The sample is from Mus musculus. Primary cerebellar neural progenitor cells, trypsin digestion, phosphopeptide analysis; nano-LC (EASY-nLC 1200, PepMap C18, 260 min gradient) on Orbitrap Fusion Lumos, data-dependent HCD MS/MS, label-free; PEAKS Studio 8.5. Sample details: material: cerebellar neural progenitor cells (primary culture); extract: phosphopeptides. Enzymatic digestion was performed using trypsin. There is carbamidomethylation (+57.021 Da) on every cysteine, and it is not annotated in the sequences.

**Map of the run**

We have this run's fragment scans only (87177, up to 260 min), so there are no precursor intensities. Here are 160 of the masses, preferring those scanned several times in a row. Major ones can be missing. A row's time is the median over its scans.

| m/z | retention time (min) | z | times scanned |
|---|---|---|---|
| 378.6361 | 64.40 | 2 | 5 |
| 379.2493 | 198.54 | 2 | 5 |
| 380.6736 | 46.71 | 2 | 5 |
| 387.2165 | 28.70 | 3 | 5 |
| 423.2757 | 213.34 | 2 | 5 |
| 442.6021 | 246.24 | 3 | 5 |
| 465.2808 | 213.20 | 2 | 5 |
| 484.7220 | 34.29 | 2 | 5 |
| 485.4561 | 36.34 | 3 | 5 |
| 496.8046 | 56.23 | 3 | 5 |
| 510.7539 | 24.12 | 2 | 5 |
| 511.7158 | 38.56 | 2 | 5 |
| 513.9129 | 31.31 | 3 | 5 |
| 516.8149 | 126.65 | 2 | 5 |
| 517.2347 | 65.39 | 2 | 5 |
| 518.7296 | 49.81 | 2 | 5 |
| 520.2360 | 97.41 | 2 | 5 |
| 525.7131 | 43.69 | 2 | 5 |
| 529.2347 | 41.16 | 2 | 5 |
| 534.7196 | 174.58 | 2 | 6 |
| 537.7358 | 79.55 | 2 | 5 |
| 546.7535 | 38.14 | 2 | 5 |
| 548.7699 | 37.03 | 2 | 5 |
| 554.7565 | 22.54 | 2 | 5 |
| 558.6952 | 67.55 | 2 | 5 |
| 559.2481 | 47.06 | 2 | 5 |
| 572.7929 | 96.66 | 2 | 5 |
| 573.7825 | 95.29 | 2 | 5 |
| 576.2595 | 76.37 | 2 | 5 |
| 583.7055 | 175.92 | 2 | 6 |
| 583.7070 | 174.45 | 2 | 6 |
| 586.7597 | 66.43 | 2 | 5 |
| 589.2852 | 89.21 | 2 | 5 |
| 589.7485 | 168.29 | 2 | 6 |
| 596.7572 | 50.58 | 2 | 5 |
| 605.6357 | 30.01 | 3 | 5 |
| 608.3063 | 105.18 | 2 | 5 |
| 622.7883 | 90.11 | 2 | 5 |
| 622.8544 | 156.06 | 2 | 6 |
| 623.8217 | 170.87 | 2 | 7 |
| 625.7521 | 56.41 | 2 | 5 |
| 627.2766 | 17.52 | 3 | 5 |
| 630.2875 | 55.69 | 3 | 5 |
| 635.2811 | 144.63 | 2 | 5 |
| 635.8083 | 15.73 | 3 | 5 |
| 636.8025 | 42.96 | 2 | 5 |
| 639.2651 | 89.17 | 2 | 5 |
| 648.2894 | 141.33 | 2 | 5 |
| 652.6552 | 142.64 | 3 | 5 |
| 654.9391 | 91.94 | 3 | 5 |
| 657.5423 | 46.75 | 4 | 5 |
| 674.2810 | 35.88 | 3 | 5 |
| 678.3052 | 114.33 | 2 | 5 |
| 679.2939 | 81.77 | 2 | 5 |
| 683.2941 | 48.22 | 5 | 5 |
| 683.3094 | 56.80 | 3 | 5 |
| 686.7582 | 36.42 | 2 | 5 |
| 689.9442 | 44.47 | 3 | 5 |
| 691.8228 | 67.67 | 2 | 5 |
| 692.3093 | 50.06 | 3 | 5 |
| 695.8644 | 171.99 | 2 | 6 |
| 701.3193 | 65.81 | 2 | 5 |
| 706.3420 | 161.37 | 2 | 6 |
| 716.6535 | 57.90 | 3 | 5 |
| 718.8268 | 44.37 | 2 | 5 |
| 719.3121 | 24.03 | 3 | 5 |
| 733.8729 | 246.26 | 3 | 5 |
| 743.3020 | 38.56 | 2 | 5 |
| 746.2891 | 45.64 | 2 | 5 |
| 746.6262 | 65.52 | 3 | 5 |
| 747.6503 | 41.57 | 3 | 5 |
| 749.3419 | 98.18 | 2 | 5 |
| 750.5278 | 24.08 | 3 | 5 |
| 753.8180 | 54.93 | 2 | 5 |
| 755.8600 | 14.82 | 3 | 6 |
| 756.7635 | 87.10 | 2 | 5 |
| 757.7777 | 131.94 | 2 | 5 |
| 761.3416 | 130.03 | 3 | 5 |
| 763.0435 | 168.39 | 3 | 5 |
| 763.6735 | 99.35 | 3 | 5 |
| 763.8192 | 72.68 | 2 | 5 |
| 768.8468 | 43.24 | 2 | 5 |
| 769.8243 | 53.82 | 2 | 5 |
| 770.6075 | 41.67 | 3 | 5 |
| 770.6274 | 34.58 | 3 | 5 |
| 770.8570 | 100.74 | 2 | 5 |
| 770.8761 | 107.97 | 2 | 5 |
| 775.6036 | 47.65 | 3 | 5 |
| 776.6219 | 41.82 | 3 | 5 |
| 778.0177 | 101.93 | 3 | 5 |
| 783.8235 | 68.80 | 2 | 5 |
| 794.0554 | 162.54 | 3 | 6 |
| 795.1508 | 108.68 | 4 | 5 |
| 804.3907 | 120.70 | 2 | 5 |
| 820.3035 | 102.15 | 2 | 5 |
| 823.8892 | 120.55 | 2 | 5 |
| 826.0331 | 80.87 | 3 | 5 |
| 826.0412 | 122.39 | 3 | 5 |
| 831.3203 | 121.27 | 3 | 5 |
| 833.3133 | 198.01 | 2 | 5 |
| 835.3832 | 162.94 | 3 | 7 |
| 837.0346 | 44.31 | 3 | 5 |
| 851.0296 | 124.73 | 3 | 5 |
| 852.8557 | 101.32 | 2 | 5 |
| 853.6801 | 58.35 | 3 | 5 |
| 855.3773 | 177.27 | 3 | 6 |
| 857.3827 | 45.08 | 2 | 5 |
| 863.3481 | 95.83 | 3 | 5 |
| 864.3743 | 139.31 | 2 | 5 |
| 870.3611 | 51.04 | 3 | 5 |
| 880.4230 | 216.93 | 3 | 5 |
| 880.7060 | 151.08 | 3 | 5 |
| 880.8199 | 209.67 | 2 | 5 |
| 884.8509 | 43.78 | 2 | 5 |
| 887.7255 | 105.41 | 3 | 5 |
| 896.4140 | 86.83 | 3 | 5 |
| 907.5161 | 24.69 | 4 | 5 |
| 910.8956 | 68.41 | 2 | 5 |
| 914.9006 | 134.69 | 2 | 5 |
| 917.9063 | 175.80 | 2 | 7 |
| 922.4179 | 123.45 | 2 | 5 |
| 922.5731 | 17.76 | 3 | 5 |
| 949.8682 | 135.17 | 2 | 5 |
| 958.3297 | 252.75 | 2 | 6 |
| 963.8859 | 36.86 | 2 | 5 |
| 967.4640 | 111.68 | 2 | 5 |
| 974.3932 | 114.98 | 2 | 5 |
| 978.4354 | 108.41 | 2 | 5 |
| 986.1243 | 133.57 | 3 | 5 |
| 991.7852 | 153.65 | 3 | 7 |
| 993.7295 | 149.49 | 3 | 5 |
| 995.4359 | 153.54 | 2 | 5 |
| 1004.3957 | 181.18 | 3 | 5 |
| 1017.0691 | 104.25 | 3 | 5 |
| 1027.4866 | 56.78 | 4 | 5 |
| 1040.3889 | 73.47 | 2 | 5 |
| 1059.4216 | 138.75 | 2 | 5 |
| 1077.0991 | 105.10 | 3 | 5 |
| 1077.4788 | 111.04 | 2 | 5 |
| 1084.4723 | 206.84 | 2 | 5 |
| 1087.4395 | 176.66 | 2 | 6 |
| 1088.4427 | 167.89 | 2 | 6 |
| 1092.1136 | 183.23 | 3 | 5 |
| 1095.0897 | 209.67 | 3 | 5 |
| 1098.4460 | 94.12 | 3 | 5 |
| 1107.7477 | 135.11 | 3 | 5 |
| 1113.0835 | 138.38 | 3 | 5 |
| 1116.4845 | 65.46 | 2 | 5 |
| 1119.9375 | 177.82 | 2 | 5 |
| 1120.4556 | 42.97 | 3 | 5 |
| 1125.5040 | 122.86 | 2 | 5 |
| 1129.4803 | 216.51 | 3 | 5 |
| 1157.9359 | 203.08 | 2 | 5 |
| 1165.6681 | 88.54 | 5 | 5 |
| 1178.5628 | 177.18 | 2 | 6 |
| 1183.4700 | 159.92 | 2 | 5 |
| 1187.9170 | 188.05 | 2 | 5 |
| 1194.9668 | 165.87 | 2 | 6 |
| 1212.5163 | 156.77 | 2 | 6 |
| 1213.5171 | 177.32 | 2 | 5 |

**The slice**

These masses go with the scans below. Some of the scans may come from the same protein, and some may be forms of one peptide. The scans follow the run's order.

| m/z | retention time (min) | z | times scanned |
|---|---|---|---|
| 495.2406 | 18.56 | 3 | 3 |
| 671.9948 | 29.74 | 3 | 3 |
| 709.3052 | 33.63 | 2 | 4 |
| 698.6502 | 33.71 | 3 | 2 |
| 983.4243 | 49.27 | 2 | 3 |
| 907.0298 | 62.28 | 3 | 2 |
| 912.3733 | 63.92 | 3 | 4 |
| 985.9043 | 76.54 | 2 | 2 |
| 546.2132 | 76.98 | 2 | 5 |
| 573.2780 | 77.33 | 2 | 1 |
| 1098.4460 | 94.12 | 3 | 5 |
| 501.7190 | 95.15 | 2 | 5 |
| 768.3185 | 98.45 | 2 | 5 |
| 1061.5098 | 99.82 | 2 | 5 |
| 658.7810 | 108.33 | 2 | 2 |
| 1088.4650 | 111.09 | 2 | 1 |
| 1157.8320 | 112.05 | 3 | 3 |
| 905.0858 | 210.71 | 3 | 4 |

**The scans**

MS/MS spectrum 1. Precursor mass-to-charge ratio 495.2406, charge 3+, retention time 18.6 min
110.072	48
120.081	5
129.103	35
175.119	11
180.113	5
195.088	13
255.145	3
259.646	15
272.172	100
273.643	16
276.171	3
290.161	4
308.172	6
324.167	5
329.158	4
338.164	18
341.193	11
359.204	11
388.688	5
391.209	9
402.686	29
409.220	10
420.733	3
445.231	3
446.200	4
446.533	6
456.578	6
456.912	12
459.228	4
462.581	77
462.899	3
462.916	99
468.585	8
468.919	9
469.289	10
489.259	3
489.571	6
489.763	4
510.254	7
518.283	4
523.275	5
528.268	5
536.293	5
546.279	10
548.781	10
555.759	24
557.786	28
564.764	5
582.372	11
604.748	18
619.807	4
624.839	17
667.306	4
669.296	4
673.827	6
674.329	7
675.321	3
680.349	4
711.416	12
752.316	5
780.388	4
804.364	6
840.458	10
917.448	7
Match: HGLTHEELKS(ph)PR
Match confidence: confident
From: Thyroid hormone receptor-associated protein 3 (Thrap3, Q569Z6)
Identified fragments:
- 272.172: y2
- 462.916: precursor-H3PO4(3+)+i
- 462.581: precursor-H3PO4(3+)
- 110.072: immonium H
- 402.686: b7(2+)
- 557.786: b10-H3PO4(2+)
- 338.164: b6(2+)
- 624.839: y11-H3PO4(2+)
- 273.643: b5(2+)
- 195.088: b2
- 711.416: y6-H3PO4
- 582.372: y5-H3PO4
- 341.193: y3-H3PO4
- 175.119: y1
- 546.279: b5
- 840.458: y7-H3PO4
- 409.220: b4
- 469.289: y4-H3PO4
- 391.209: b4-H2O
- 674.329: y11(2+)+i
- 917.448: b8
- 673.827: y11(2+)
- 308.172: b3
- 804.364: b7
- 523.275: b9(2+)
- 528.268: b5-H2O
- 518.283: a5
- 459.228: b8(2+)
- 489.763: y8-H3PO4(2+)+i
- 329.158: b6-H2O(2+)
- 290.161: b3-H2O
- 680.349: y5
- 420.733: y7-H3PO4(2+)
- 255.145: y2-NH3
- 489.259: y8-H3PO4(2+)
- 675.321: b6

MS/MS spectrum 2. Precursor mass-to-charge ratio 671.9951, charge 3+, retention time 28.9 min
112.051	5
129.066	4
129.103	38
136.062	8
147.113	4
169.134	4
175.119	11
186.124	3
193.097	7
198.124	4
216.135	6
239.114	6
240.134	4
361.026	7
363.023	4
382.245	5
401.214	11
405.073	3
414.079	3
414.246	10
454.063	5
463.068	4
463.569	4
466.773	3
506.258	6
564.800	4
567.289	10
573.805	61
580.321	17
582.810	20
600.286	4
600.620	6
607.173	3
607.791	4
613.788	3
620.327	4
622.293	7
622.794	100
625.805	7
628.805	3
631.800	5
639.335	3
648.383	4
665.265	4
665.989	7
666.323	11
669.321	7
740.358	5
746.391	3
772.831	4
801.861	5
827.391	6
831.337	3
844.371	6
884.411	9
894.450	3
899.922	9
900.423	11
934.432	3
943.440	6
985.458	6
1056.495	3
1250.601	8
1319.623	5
Match: KSPVGKS(ph)PPATGSAYGSSQK
Match confidence: confident
From: Thyroid hormone receptor-associated protein 3 (Thrap3, Q569Z6)
Identified fragments:
- 129.103: y1-H2O
- 900.423: y18(2+)+i
- 666.323: precursor-NH3(3+)
- 884.411: y9
- 899.922: y18(2+)
- 1250.601: y13
- 665.989: precursor-H2O(3+)
- 625.805: y13(2+)
- 669.321: y6
- 506.258: y5
- 216.135: b2
- 943.440: y19(2+)
- 600.620: y18(3+)+i
- 985.458: y10
- 827.391: y8
- 1319.623: y14-H3PO4
- 382.245: internal PVGK
- 740.358: y7
- 801.861: y16(2+)
- 147.113: y1
- 600.286: y18(3+)
- 198.124: b2-H2O
- 628.805: b13-H2O(2+)
- 1056.495: y11
- 894.450: y19-H3PO4(2+)
- 639.335: precursor-H3PO4(3+)
- 934.432: b19(2+)

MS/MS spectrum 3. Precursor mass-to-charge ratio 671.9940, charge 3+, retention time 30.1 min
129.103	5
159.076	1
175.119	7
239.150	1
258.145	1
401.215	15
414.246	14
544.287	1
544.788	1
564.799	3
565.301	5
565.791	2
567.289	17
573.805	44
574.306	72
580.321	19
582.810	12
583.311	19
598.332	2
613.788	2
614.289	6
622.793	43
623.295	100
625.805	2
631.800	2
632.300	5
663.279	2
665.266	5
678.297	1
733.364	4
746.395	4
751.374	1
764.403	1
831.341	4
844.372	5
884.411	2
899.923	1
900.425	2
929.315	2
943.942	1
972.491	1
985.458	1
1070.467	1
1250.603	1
Match: KSPVGKS(ph)PPATGSAYGSSQK
Match confidence: unlikely
Alternative assignments: KS(ph)PVGKSPPATGSAYGSSQK - unlikely
These differ only in where the modification sits.
From: Thyroid hormone receptor-associated protein 3 (Thrap3, Q569Z6), if the peptide is right
Identified fragments, assuming the first:
- 129.103: y1-H2O
- 625.805: y13(2+)
- 900.425: y18(2+)+i
- 884.411: y9
- 258.145: y2-NH3
- 1250.603: y13
- 985.458: y10
- 899.923: y18(2+)

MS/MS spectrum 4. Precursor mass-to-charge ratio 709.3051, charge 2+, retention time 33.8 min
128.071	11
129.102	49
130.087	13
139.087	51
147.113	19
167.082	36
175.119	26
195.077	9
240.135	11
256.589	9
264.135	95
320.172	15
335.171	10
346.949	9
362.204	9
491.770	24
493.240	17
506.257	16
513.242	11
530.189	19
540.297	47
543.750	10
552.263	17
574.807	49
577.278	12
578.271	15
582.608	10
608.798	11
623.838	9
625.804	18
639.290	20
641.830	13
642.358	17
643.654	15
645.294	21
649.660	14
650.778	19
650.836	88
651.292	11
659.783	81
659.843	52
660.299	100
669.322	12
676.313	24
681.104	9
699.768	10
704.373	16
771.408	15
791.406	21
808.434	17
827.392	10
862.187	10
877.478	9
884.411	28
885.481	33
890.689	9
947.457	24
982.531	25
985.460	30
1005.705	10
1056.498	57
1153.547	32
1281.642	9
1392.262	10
Compared with scan 2, the neutral mass is about 596.37 Da lighter. The peaks in common include that scan's y1, y5, y6, y8, y9, y10, y11 and y13(2+).
Match: S(ph)PPATGSAYGSSQK
Match confidence: confident
From: Thyroid hormone receptor-associated protein 3 (Thrap3, Q569Z6)
Identified fragments:
- 264.135: b3-H3PO4
- 1056.498: y11
- 129.102: y1-H2O
- 167.082: b2-H3PO4
- 1153.547: y12
- 985.460: y10
- 884.411: y9
- 147.113: y1
- 625.804: y13(2+)
- 506.257: y5
- 130.087: y1-NH3
- 577.278: y12(2+)
- 669.322: y6
- 335.171: b4-H3PO4
- 827.392: y8
- 362.204: y3

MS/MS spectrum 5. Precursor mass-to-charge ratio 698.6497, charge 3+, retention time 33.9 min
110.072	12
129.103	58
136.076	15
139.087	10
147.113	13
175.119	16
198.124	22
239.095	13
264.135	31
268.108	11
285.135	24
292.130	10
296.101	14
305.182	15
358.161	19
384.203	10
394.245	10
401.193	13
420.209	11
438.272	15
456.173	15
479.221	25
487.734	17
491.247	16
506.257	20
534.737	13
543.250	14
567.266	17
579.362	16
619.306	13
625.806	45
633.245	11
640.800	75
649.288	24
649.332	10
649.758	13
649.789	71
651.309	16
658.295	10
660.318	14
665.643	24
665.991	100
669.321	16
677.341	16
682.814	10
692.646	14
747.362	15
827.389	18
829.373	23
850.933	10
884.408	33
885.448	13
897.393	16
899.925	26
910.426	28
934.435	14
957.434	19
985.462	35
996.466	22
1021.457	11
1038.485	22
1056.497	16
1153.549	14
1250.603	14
Against scan 2, the neutral mass is about 79.96 Da heavier. Shared peaks include that scan's y6, y8, y9, y10, y11, y13, y13(2+) and y18(2+). Shifted by that mass: that scan's b2 to 296.101.
Match: KS(ph)PVGKS(ph)PPATGSAYGSSQK
Match confidence: confident
From: Thyroid hormone receptor-associated protein 3 (Thrap3, Q569Z6)
Identified fragments:
- 665.991: precursor-H3PO4(3+)
- 129.103: y1-H2O
- 625.806: y13(2+)
- 985.462: y10
- 884.408: y9
- 899.925: y18(2+)
- 1038.485: y11-H2O
- 198.124: b2-H3PO4
- 506.257: y5
- 827.389: y8
- 1056.497: y11
- 677.341: b6
- 651.309: y6-H2O
- 579.362: b6-H3PO4
- 669.321: y6
- 136.076: immonium Y
- 692.646: precursor-H2O(3+)
- 296.101: b2
- 1250.603: y13
- 660.318: b6-NH3
- 934.435: y19-H3PO4(2+)
- 1153.549: y12
- 147.113: y1
- 268.108: a2
- 394.245: b4-H3PO4
- 850.933: y18-H3PO4(2+)
- 292.130: internal AYG

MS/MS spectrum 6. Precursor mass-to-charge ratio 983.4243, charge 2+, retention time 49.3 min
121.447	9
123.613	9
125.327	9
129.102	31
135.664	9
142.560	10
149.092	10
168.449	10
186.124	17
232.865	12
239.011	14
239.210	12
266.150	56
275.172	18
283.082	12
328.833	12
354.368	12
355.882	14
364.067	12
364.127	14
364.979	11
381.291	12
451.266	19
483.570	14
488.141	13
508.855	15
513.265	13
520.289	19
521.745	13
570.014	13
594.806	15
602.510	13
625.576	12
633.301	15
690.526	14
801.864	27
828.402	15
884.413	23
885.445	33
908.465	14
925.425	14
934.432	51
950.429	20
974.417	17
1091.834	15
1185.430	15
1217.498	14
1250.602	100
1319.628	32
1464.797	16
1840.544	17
Compared with scan 2, this peptide measures about 48.13 Da lighter. Recurring here: that scan's y9, y13 and y16(2+).
Match: S(ph)PVGKS(ph)PPATGSAYGSSQK
Match confidence: probable
From: Thyroid hormone receptor-associated protein 3 (Thrap3, Q569Z6)
Identified fragments:
- 1250.602: y13
- 266.150: b3-H3PO4
- 934.432: precursor-H3PO4(2+)
- 1319.628: y14-H3PO4
- 129.102: y1-H2O
- 801.864: y16(2+)
- 884.413: y9
- 451.266: b5-H3PO4
- 275.172: y2
- 974.417: precursor-H2O(2+)
- 364.127: b3

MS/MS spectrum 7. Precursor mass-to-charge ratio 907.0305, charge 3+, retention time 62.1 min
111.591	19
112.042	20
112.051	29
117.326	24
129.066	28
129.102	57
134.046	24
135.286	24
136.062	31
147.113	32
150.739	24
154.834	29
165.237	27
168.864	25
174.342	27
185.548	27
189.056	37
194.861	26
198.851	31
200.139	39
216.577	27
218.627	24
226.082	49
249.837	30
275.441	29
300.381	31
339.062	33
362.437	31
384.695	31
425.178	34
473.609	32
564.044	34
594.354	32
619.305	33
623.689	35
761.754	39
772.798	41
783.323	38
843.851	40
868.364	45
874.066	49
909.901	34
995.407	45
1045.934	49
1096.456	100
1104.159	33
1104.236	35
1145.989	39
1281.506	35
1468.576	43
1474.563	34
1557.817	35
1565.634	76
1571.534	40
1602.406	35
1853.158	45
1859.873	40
Match: SS(ph)SSVTTSEAHPSTPCSSDDSDLER
Match confidence: possible
Alternative assignments: S(ph)SSSVTTSEAHPSTPCSSDDSDLER - unlikely; SSS(ph)SVTTSEAHPSTPCSSDDSDLER - unlikely; SSSS(ph)VTTSEAHPSTPCSSDDSDLER - unlikely
These differ only in where the modification sits.
From: Vasodilator-stimulated phosphoprotein (Vasp, P70460)
Identified fragments, assuming the first:
- 1096.456: y20(2+)
- 1565.634: y14
- 1045.934: y19(2+)
- 995.407: y18(2+)
- 1468.576: y13
- 1145.989: y21(2+)
- 783.323: y14(2+)
- 425.178: y7(2+)
- 619.305: y5

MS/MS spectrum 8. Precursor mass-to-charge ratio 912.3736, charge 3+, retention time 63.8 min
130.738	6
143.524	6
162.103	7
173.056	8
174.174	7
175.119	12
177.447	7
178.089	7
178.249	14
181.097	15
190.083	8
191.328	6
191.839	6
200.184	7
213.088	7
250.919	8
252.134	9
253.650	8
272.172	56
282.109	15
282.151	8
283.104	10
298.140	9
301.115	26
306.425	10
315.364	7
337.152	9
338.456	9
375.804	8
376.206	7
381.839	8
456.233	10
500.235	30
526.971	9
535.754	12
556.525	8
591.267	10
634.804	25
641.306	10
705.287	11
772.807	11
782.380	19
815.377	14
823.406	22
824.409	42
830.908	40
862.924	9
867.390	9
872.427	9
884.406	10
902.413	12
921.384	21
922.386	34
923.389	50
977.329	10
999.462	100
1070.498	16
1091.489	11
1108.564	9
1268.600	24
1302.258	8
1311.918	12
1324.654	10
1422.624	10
Match: SSPDS(ph)PENT(ph)PPPTPTAPSSGSQHSGR
Match confidence: possible
Alternative assignments: SS(ph)PDSPENT(ph)PPPTPTAPSSGSQHSGR - unlikely; S(ph)SPDSPENT(ph)PPPTPTAPSSGSQHSGR - unlikely; SS(ph)PDS(ph)PENTPPPTPTAPSSGSQHSGR - unlikely
These differ only in where the modification sits.
From: SPT3, SAGA and STAGA complex component (Supt3, B0QZW4)
Identified fragments, assuming the first:
- 999.462: y10
- 830.908: y17(2+)
- 500.235: y10(2+)
- 634.804: y13(2+)
- 1268.600: y13
- 782.380: y16(2+)
- 1070.498: y11
- 815.377: y8
- 902.413: y9
- 535.754: y11(2+)
- 175.119: y1
- 1091.489: y21(2+)
- 456.233: y4
- 977.329: b9-H3PO4
- 884.406: y9-H2O
- 872.427: y18-H3PO4(2+)

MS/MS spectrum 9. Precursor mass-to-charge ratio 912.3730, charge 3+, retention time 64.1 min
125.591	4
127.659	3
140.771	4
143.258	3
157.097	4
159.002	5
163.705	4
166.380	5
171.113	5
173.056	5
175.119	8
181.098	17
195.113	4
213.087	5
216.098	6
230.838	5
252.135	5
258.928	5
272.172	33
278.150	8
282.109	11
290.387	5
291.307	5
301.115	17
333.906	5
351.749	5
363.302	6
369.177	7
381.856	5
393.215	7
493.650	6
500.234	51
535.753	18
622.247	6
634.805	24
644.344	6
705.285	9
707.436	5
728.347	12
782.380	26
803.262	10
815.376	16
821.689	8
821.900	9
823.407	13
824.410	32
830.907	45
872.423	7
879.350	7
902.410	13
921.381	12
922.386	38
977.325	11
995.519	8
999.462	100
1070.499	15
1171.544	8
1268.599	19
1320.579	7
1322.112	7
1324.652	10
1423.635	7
Match: SSPDS(ph)PENT(ph)PPPTPTAPSSGSQHSGR
Match confidence: unlikely
Alternative assignments: SS(ph)PDSPENT(ph)PPPTPTAPSSGSQHSGR - unlikely; SS(ph)PDS(ph)PENTPPPTPTAPSSGSQHSGR - unlikely
These differ only in where the modification sits.
From: SPT3, SAGA and STAGA complex component (Supt3, B0QZW4), if the peptide is right
Identified fragments, assuming the first:
- 999.462: y10
- 500.234: y10(2+)
- 830.907: y17(2+)
- 782.380: y16(2+)
- 634.805: y13(2+)
- 1268.599: y13
- 535.753: y11(2+)
- 815.376: y8
- 1070.499: y11
- 902.410: y9
- 728.347: y7
- 977.325: b9-H3PO4
- 821.900: y17-H2O(2+)
- 1171.544: y12
- 175.119: y1
- 393.215: internal PPPT
- 872.423: y18-H3PO4(2+)
- 216.098: internal SQ
- 213.087: internal PD
- 195.113: internal PP

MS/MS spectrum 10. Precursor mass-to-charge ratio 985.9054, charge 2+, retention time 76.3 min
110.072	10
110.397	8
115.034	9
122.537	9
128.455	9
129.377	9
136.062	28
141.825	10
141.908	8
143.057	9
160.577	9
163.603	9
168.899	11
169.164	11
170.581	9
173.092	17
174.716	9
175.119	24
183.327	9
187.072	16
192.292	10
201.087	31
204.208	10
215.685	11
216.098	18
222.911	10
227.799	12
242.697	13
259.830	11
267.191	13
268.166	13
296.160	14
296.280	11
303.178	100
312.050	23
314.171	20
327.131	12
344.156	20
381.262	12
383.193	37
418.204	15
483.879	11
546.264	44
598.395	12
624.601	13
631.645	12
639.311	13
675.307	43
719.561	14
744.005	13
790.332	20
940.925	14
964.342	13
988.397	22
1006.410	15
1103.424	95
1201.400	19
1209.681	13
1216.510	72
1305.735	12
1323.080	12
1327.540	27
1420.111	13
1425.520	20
Match: EALSQQLDS(ph)EDEQDQR
Match confidence: confident
From: ADP-ribosylation factor-like protein 13B (Arl13b, Q640N2)
Identified fragments:
- 303.178: y2
- 1103.424: y9-H3PO4
- 1216.510: y10-H3PO4
- 546.264: y4
- 675.307: y5
- 383.193: b4-H2O
- 201.087: b2
- 175.119: y1
- 988.397: y8-H3PO4
- 314.171: b3
- 790.332: y6
- 344.156: internal SQQ
- 1201.400: y9
- 216.098: internal SQ
- 173.092: a2
- 418.204: y3
- 296.160: b3-H2O
- 639.311: b6-H2O

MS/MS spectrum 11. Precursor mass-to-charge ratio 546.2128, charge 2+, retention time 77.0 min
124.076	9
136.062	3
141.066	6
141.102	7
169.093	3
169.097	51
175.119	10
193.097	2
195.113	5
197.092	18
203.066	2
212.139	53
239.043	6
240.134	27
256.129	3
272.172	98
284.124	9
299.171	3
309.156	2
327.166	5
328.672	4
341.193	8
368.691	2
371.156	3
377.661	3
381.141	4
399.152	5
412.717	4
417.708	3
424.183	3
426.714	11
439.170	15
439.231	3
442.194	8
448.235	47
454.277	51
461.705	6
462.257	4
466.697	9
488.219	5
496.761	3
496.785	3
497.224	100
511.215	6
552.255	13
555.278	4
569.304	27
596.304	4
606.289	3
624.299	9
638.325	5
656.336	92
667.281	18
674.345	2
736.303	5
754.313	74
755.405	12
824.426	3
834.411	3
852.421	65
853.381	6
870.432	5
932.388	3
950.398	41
Match: AS(ph)VSDLS(ph)PR
Match confidence: confident
From: Thyroid hormone receptor-associated protein 3 (Thrap3, Q569Z6)
Identified fragments:
- 497.224: precursor-H3PO4(2+)
- 272.172: y2
- 656.336: y6-H3PO4
- 754.313: y6
- 454.277: y4-H3PO4
- 240.134: b3-H3PO4
- 569.304: y5-H3PO4
- 667.281: y5
- 439.170: y3
- 552.255: y4
- 755.405: y7-H3PO4
- 175.119: y1
- 442.194: b5-H3PO4
- 341.193: y3-H3PO4
- 239.043: b2
- 141.066: b2-H3PO4
- 853.381: y7
- 461.705: y8-H3PO4(2+)
- 327.166: b4-H3PO4
- 736.303: y6-H2O
- 328.672: y6-H3PO4(2+)
- 555.278: b6-H3PO4
- 377.661: y6(2+)
- 203.066: internal SD

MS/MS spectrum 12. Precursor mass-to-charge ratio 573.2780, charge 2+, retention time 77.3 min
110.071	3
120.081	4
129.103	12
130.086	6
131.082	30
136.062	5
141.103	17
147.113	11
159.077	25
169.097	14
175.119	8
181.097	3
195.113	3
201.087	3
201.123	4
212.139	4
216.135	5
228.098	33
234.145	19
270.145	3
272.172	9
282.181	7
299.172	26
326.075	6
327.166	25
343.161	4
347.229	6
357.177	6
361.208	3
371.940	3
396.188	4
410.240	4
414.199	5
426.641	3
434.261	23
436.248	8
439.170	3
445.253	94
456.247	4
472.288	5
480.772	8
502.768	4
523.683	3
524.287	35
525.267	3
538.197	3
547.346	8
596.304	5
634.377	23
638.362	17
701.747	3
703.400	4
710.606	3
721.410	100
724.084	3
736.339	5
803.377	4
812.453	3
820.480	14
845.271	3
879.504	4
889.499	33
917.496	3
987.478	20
Match: SAS(ph)VSSISLSK
Match confidence: confident
From: Son of sevenless homolog 1 (Sos1, Q62245)
Identified fragments:
- 721.410: y7
- 445.253: y9-H3PO4(2+)
- 524.287: precursor-H3PO4(2+)
- 889.499: y9-H3PO4
- 228.098: b3-H3PO4
- 131.082: a2
- 159.077: b2
- 327.166: b4-H3PO4
- 634.377: y6
- 434.261: y4
- 987.478: y9
- 234.145: y2
- 820.480: y8
- 129.103: y1-H2O
- 147.113: y1
- 480.772: y10-H3PO4(2+)
- 547.346: y5
- 130.086: y1-NH3
- 326.075: b3
- 347.229: y3
- 414.199: b5-H3PO4
- 216.135: y2-H2O
- 703.400: y7-H2O
- 201.123: internal SI
- 361.208: y7(2+)

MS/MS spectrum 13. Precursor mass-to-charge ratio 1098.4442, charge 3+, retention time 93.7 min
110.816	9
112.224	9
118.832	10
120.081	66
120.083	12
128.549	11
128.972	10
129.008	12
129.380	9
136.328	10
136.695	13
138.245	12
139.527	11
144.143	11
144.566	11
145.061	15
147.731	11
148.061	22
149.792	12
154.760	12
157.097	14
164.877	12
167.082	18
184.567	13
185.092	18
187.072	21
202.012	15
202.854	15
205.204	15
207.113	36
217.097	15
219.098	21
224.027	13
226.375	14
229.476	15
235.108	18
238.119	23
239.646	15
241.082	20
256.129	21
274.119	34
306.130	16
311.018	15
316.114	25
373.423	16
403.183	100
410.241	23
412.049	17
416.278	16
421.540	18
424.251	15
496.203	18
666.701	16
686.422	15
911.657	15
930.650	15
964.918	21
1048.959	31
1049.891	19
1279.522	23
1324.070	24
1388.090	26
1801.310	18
Match: FSGEEGEIEDDESGTENREEKDS(ph)LQPSAE
Match confidence: possible
Alternative assignments: FSGEEGEIEDDES(ph)GTENREEKDSLQPSAE - unlikely; FSGEEGEIEDDESGT(ph)ENREEKDSLQPSAE - unlikely
These differ only in where the modification sits.
From: Thyroid hormone receptor-associated protein 3 (Thrap3, Q569Z6)
Identified fragments, assuming the first:
- 403.183: y4
- 120.081: immonium F
- 207.113: a2
- 274.119: b3-H2O
- 1388.090: y25-H3PO4(2+)
- 316.114: internal GEE
- 238.119: internal PSA-H2O
- 1279.522: y22(2+)
- 148.061: y1
- 256.129: internal PSA
- 219.098: y2
- 235.108: b2
- 306.130: y3
- 217.097: b2-H2O

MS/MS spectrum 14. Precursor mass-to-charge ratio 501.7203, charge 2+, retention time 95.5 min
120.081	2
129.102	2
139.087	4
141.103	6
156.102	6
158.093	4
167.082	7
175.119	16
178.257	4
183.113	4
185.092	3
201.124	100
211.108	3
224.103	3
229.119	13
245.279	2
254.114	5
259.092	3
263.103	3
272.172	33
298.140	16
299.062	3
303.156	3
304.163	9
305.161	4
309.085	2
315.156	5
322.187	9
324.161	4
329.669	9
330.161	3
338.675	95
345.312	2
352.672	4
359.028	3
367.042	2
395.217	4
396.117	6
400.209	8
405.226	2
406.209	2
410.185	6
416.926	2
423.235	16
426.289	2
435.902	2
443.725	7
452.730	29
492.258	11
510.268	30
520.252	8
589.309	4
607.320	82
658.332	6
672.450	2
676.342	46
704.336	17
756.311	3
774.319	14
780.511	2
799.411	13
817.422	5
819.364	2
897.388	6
Match: DIS(ph)PSTFR
Match confidence: confident
From: Thyroid hormone receptor-associated protein 3 (Thrap3, Q569Z6)
Identified fragments:
- 201.124: a2
- 338.675: y6-H3PO4(2+)
- 607.320: y5
- 676.342: y6-H3PO4
- 510.268: y4
- 452.730: precursor-H3PO4(2+)
- 175.119: y1
- 423.235: y3
- 298.140: b3-H3PO4
- 774.319: y6
- 229.119: b2
- 492.258: y4-H2O
- 322.187: y2
- 304.163: y5(2+)
- 167.082: internal PS-H2O
- 396.117: b3
- 395.217: y7-H3PO4(2+)
- 589.309: y5-H2O
- 158.093: y1-NH3
- 305.161: y2-NH3
- 756.311: y6-H2O
- 211.108: b2-H2O
- 185.092: internal PS
- 406.209: y3-NH3
- 120.081: immonium F
- 405.226: y3-H2O

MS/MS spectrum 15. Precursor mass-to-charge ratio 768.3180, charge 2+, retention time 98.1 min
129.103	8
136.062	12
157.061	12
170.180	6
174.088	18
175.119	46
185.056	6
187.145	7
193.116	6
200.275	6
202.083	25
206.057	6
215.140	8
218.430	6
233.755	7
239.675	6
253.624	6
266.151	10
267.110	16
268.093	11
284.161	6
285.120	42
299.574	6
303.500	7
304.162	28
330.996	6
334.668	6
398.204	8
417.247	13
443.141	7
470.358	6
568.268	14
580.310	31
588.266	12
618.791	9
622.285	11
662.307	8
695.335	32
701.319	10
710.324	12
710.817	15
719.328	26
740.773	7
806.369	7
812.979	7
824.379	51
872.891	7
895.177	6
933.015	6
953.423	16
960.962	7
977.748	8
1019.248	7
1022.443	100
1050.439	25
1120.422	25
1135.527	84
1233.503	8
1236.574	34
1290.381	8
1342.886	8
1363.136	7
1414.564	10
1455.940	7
Match: NSTLS(ph)EEDYIER
Match confidence: confident
From: BCL2/adenovirus E1B 19 kDa protein-interacting protein 3 (Bnip3, O55003)
Identified fragments:
- 1022.443: y8-H3PO4
- 1135.527: y9-H3PO4
- 824.379: y6
- 175.119: y1
- 285.120: b3-H2O
- 1236.574: y10-H3PO4
- 695.335: y5
- 580.310: y4
- 304.162: y2
- 719.328: precursor-H3PO4(2+)
- 1120.422: y8
- 202.083: b2
- 174.088: a2
- 953.423: y7
- 568.268: y9-H3PO4(2+)
- 417.247: y3
- 618.791: y10-H3PO4(2+)
- 215.140: internal TL
- 662.307: y11-H3PO4(2+)
- 398.204: b4-H2O
- 1233.503: y9
- 806.369: y6-H2O
- 187.145: internal TL-CO
- 185.056: b2-NH3

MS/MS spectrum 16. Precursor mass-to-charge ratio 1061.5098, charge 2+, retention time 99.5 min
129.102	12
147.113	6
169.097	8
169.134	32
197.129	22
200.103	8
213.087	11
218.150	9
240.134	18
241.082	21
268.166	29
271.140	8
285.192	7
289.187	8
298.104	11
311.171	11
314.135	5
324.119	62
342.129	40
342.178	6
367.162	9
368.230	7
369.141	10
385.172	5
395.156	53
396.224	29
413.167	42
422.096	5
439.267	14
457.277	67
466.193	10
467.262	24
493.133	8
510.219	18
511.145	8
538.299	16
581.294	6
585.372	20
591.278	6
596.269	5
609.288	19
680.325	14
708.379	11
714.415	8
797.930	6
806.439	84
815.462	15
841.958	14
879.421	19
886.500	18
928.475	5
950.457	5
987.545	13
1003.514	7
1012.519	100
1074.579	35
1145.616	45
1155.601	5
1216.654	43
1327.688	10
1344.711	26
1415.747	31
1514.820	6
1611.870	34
Match: (ac)-S(ph)ETAPVAQAASTATEKPAAAK
Match confidence: probable
Alternative assignments: (ac)-SET(ph)APVAQAASTATEKPAAAK - unlikely
These differ only in where the modification sits.
From: Histone H1.1 (H1-1, P43275)
Identified fragments, assuming the first:
- 1012.519: precursor-H3PO4(2+)
- 806.439: y17(2+)
- 457.277: y5
- 1145.616: y12
- 1216.654: y13
- 413.167: b4-H3PO4
- 342.129: b3-H3PO4
- 1074.579: y11
- 1611.870: y17
- 169.134: internal PV-CO
- 1415.747: y15
- 268.166: internal APV
- 396.224: internal PVAQ
- 1344.711: y14
- 467.262: internal PVAQA
- 197.129: internal PV
- 241.082: b2-H3PO4
- 585.372: y6
- 609.288: b6-H3PO4
- 879.421: b9-H3PO4
- 510.219: b5-H3PO4
- 886.500: y9
- 240.134: internal PAA
- 538.299: internal PVAQAA
- 815.462: y8
- 680.325: b7-H3PO4
- 841.958: y18(2+)
- 987.545: y10
- 129.102: y1-H2O
- 708.379: y15(2+)
- 311.171: internal PAAA
- 1327.688: y14-NH3
- 218.150: y2
- 200.103: internal AQ
- 271.140: internal AQA
- 169.097: internal AP
- 714.415: y7
- 289.187: y3
- 493.133: b4-H2O
- 511.145: b4
- 368.230: internal KPAA
- 1514.820: y16
- 342.178: internal AQAA
- 147.113: y1
- 797.930: y17-NH3(2+)
- 950.457: b10-H3PO4
- 422.096: b3-H2O

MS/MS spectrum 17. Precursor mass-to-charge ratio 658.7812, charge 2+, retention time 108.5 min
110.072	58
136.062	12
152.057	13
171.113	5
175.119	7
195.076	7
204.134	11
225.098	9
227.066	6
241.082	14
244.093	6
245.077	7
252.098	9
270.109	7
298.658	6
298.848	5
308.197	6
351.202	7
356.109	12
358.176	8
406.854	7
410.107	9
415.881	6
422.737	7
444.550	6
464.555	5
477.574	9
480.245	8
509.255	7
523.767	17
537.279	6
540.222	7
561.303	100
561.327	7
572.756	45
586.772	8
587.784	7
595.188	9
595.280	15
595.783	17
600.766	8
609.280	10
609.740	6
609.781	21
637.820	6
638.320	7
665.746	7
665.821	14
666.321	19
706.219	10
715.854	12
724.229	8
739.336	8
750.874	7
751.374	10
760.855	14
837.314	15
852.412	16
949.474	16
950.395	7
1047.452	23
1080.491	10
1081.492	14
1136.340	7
Match: DGPPLLENAHSS(ph)
Match confidence: possible
Alternative assignments: DGPPLLENAHS(ph)S - unlikely
These differ only in where the modification sits.
From: Son of sevenless homolog 1 (Sos1, Q62245)
Identified fragments, assuming the first:
- 110.072: immonium H
- 572.756: y10(2+)
- 1047.452: y9
- 523.767: y10-H3PO4(2+)
- 949.474: y9-H3PO4
- 837.314: y7
- 706.219: y6-H2O
- 410.107: y3
- 595.188: y5
- 252.098: b3-H2O
- 739.336: y7-H3PO4
- 724.229: y6
- 480.245: b5
- 270.109: b3
- 950.395: y8
- 308.197: internal PPL

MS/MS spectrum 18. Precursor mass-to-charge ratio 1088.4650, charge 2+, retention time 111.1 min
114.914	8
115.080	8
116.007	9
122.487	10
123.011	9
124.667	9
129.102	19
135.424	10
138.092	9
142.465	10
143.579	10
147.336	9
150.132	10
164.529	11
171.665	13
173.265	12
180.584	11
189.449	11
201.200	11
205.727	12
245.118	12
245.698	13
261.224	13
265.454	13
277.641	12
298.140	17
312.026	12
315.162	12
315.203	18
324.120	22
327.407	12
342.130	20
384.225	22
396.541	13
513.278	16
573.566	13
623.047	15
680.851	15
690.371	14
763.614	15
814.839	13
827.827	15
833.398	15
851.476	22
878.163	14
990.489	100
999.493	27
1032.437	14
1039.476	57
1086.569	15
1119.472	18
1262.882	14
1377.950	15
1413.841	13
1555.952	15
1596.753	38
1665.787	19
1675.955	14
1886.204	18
Match: no confident match

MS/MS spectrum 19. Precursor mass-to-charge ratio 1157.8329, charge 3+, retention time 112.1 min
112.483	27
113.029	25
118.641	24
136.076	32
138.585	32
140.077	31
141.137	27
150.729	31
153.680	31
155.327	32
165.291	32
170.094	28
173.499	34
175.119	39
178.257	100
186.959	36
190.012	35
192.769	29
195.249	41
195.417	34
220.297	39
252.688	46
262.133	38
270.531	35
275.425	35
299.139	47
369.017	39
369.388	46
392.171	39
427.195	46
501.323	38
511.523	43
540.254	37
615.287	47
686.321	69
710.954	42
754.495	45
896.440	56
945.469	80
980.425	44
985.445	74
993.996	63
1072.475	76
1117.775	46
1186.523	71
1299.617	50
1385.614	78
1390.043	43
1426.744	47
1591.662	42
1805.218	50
Match: YY(ph)SEGESAGGGSSSSPPPPLVAQNSGGGGAAGGGPGDR
Match confidence: unlikely
Alternative assignments: YYSEGESAGGGSSSS(ph)PPPPLVAQNSGGGGAAGGGPGDR - unlikely; YYSEGES(ph)AGGGSSSSPPPPLVAQNSGGGGAAGGGPGDR - unlikely
These differ only in where the modification sits.
From: DDHD domain containing 1 (Ddhd1, F8WIJ5), if the peptide is right
Identified fragments, assuming the first:
- 1385.614: y17
- 1072.475: y14
- 985.445: y13
- 1186.523: y15
- 686.321: y8
- 896.440: y21(2+)
- 299.139: y7-H2O(2+)
- 615.287: y7
- 427.195: y4-NH3
- 175.119: y1
- 540.254: y6-H2O
- 136.076: immonium Y

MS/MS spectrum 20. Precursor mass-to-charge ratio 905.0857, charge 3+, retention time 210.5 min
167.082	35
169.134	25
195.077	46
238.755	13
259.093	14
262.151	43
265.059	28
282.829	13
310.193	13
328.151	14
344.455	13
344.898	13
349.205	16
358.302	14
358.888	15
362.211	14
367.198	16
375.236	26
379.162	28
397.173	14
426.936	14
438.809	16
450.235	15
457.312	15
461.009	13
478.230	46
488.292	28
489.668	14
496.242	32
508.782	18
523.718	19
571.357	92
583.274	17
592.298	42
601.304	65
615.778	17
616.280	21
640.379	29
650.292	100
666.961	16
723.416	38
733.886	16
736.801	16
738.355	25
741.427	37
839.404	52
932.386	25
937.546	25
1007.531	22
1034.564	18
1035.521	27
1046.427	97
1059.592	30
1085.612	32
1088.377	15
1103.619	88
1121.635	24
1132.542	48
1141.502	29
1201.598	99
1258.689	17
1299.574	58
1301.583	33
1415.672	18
Match: EPTSVSDSENIAAIPS(ph)PVTS(ph)PVLSR
Match confidence: probable
From: DDHD domain containing 1 (Ddhd1, F8WIJ5)
Identified fragments:
- 650.292: y11(2+)
- 1201.598: y11-H3PO4
- 1046.427: b10
- 571.357: y5
- 601.304: y11-H3PO4(2+)
- 1299.574: y11
- 839.404: y7
- 262.151: y2
- 741.427: y7-H3PO4
- 1301.583: b13
- 496.242: b5-H2O
- 640.379: y6-H3PO4
- 1141.502: b11-H2O
- 265.059: internal PS(ph)
- 1035.521: y9
- 375.236: y3
- 738.355: y6
- 937.546: y9-H3PO4
- 932.386: b9
- 583.274: b6-H2O
- 397.173: b4-H2O
- 328.151: b3

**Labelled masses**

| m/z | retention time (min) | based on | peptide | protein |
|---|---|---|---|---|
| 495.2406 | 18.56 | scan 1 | HGLTHEELKS(ph)PR | Thrap3 |
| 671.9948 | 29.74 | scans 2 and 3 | KSPVGKS(ph)PPATGSAYGSSQK | Thrap3 |
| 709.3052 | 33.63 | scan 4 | S(ph)PPATGSAYGSSQK | Thrap3 |
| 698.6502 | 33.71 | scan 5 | KS(ph)PVGKS(ph)PPATGSAYGSSQK | Thrap3 |
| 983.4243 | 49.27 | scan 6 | S(ph)PVGKS(ph)PPATGSAYGSSQK | Thrap3 |
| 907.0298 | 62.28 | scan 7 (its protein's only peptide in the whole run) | SS(ph)SSVTTSEAHPSTPCSSDDSDLER (site uncertain) | Vasp (rests on one peptide) |
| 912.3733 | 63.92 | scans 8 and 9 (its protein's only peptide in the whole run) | SSPDS(ph)PENT(ph)PPPTPTAPSSGSQHSGR (site uncertain) | Supt3 (rests on one peptide) |
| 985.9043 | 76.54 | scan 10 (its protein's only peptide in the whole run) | EALSQQLDS(ph)EDEQDQR | Arl13b (rests on one peptide) |
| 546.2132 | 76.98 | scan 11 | AS(ph)VSDLS(ph)PR | Thrap3 |
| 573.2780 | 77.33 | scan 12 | SAS(ph)VSSISLSK | Sos1 |
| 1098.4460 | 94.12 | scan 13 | FSGEEGEIEDDESGTENREEKDS(ph)LQPSAE (site uncertain) | Thrap3 |
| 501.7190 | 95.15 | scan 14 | DIS(ph)PSTFR | Thrap3 |
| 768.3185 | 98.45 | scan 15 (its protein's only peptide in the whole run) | NSTLS(ph)EEDYIER | Bnip3 (rests on one peptide) |
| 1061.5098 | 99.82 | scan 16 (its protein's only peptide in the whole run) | (ac)-S(ph)ETAPVAQAASTATEKPAAAK (site uncertain) | H1-1 (rests on one peptide) |
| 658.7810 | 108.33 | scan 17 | DGPPLLENAHSS(ph) (site uncertain) | Sos1 |
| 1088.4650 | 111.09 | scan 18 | unknown | - |
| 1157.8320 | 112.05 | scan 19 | YY(ph)SEGESAGGGSSSSPPPPLVAQNSGGGGAAGGGPGDR (only a guess) | Ddhd1, if the peptide is right |
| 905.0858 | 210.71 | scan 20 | EPTSVSDSENIAAIPS(ph)PVTS(ph)PVLSR | Ddhd1 |

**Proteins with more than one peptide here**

- Scans 1, 2, 4, 5, 6, 11, 13 and 14: 7 peptides of Thyroid hormone receptor-associated protein 3 (Thrap3, Q569Z6). These scans cover residues 237-245, 314-333, 677-684, 686-697 and 923-951 of its 951 residues. Scan 3 may belong here too.
- Scans 12 and 17: 2 peptides of Son of sevenless homolog 1 (Sos1, Q62245). These scans cover residues 1118-1128 and 1308-1319 of its 1319 residues.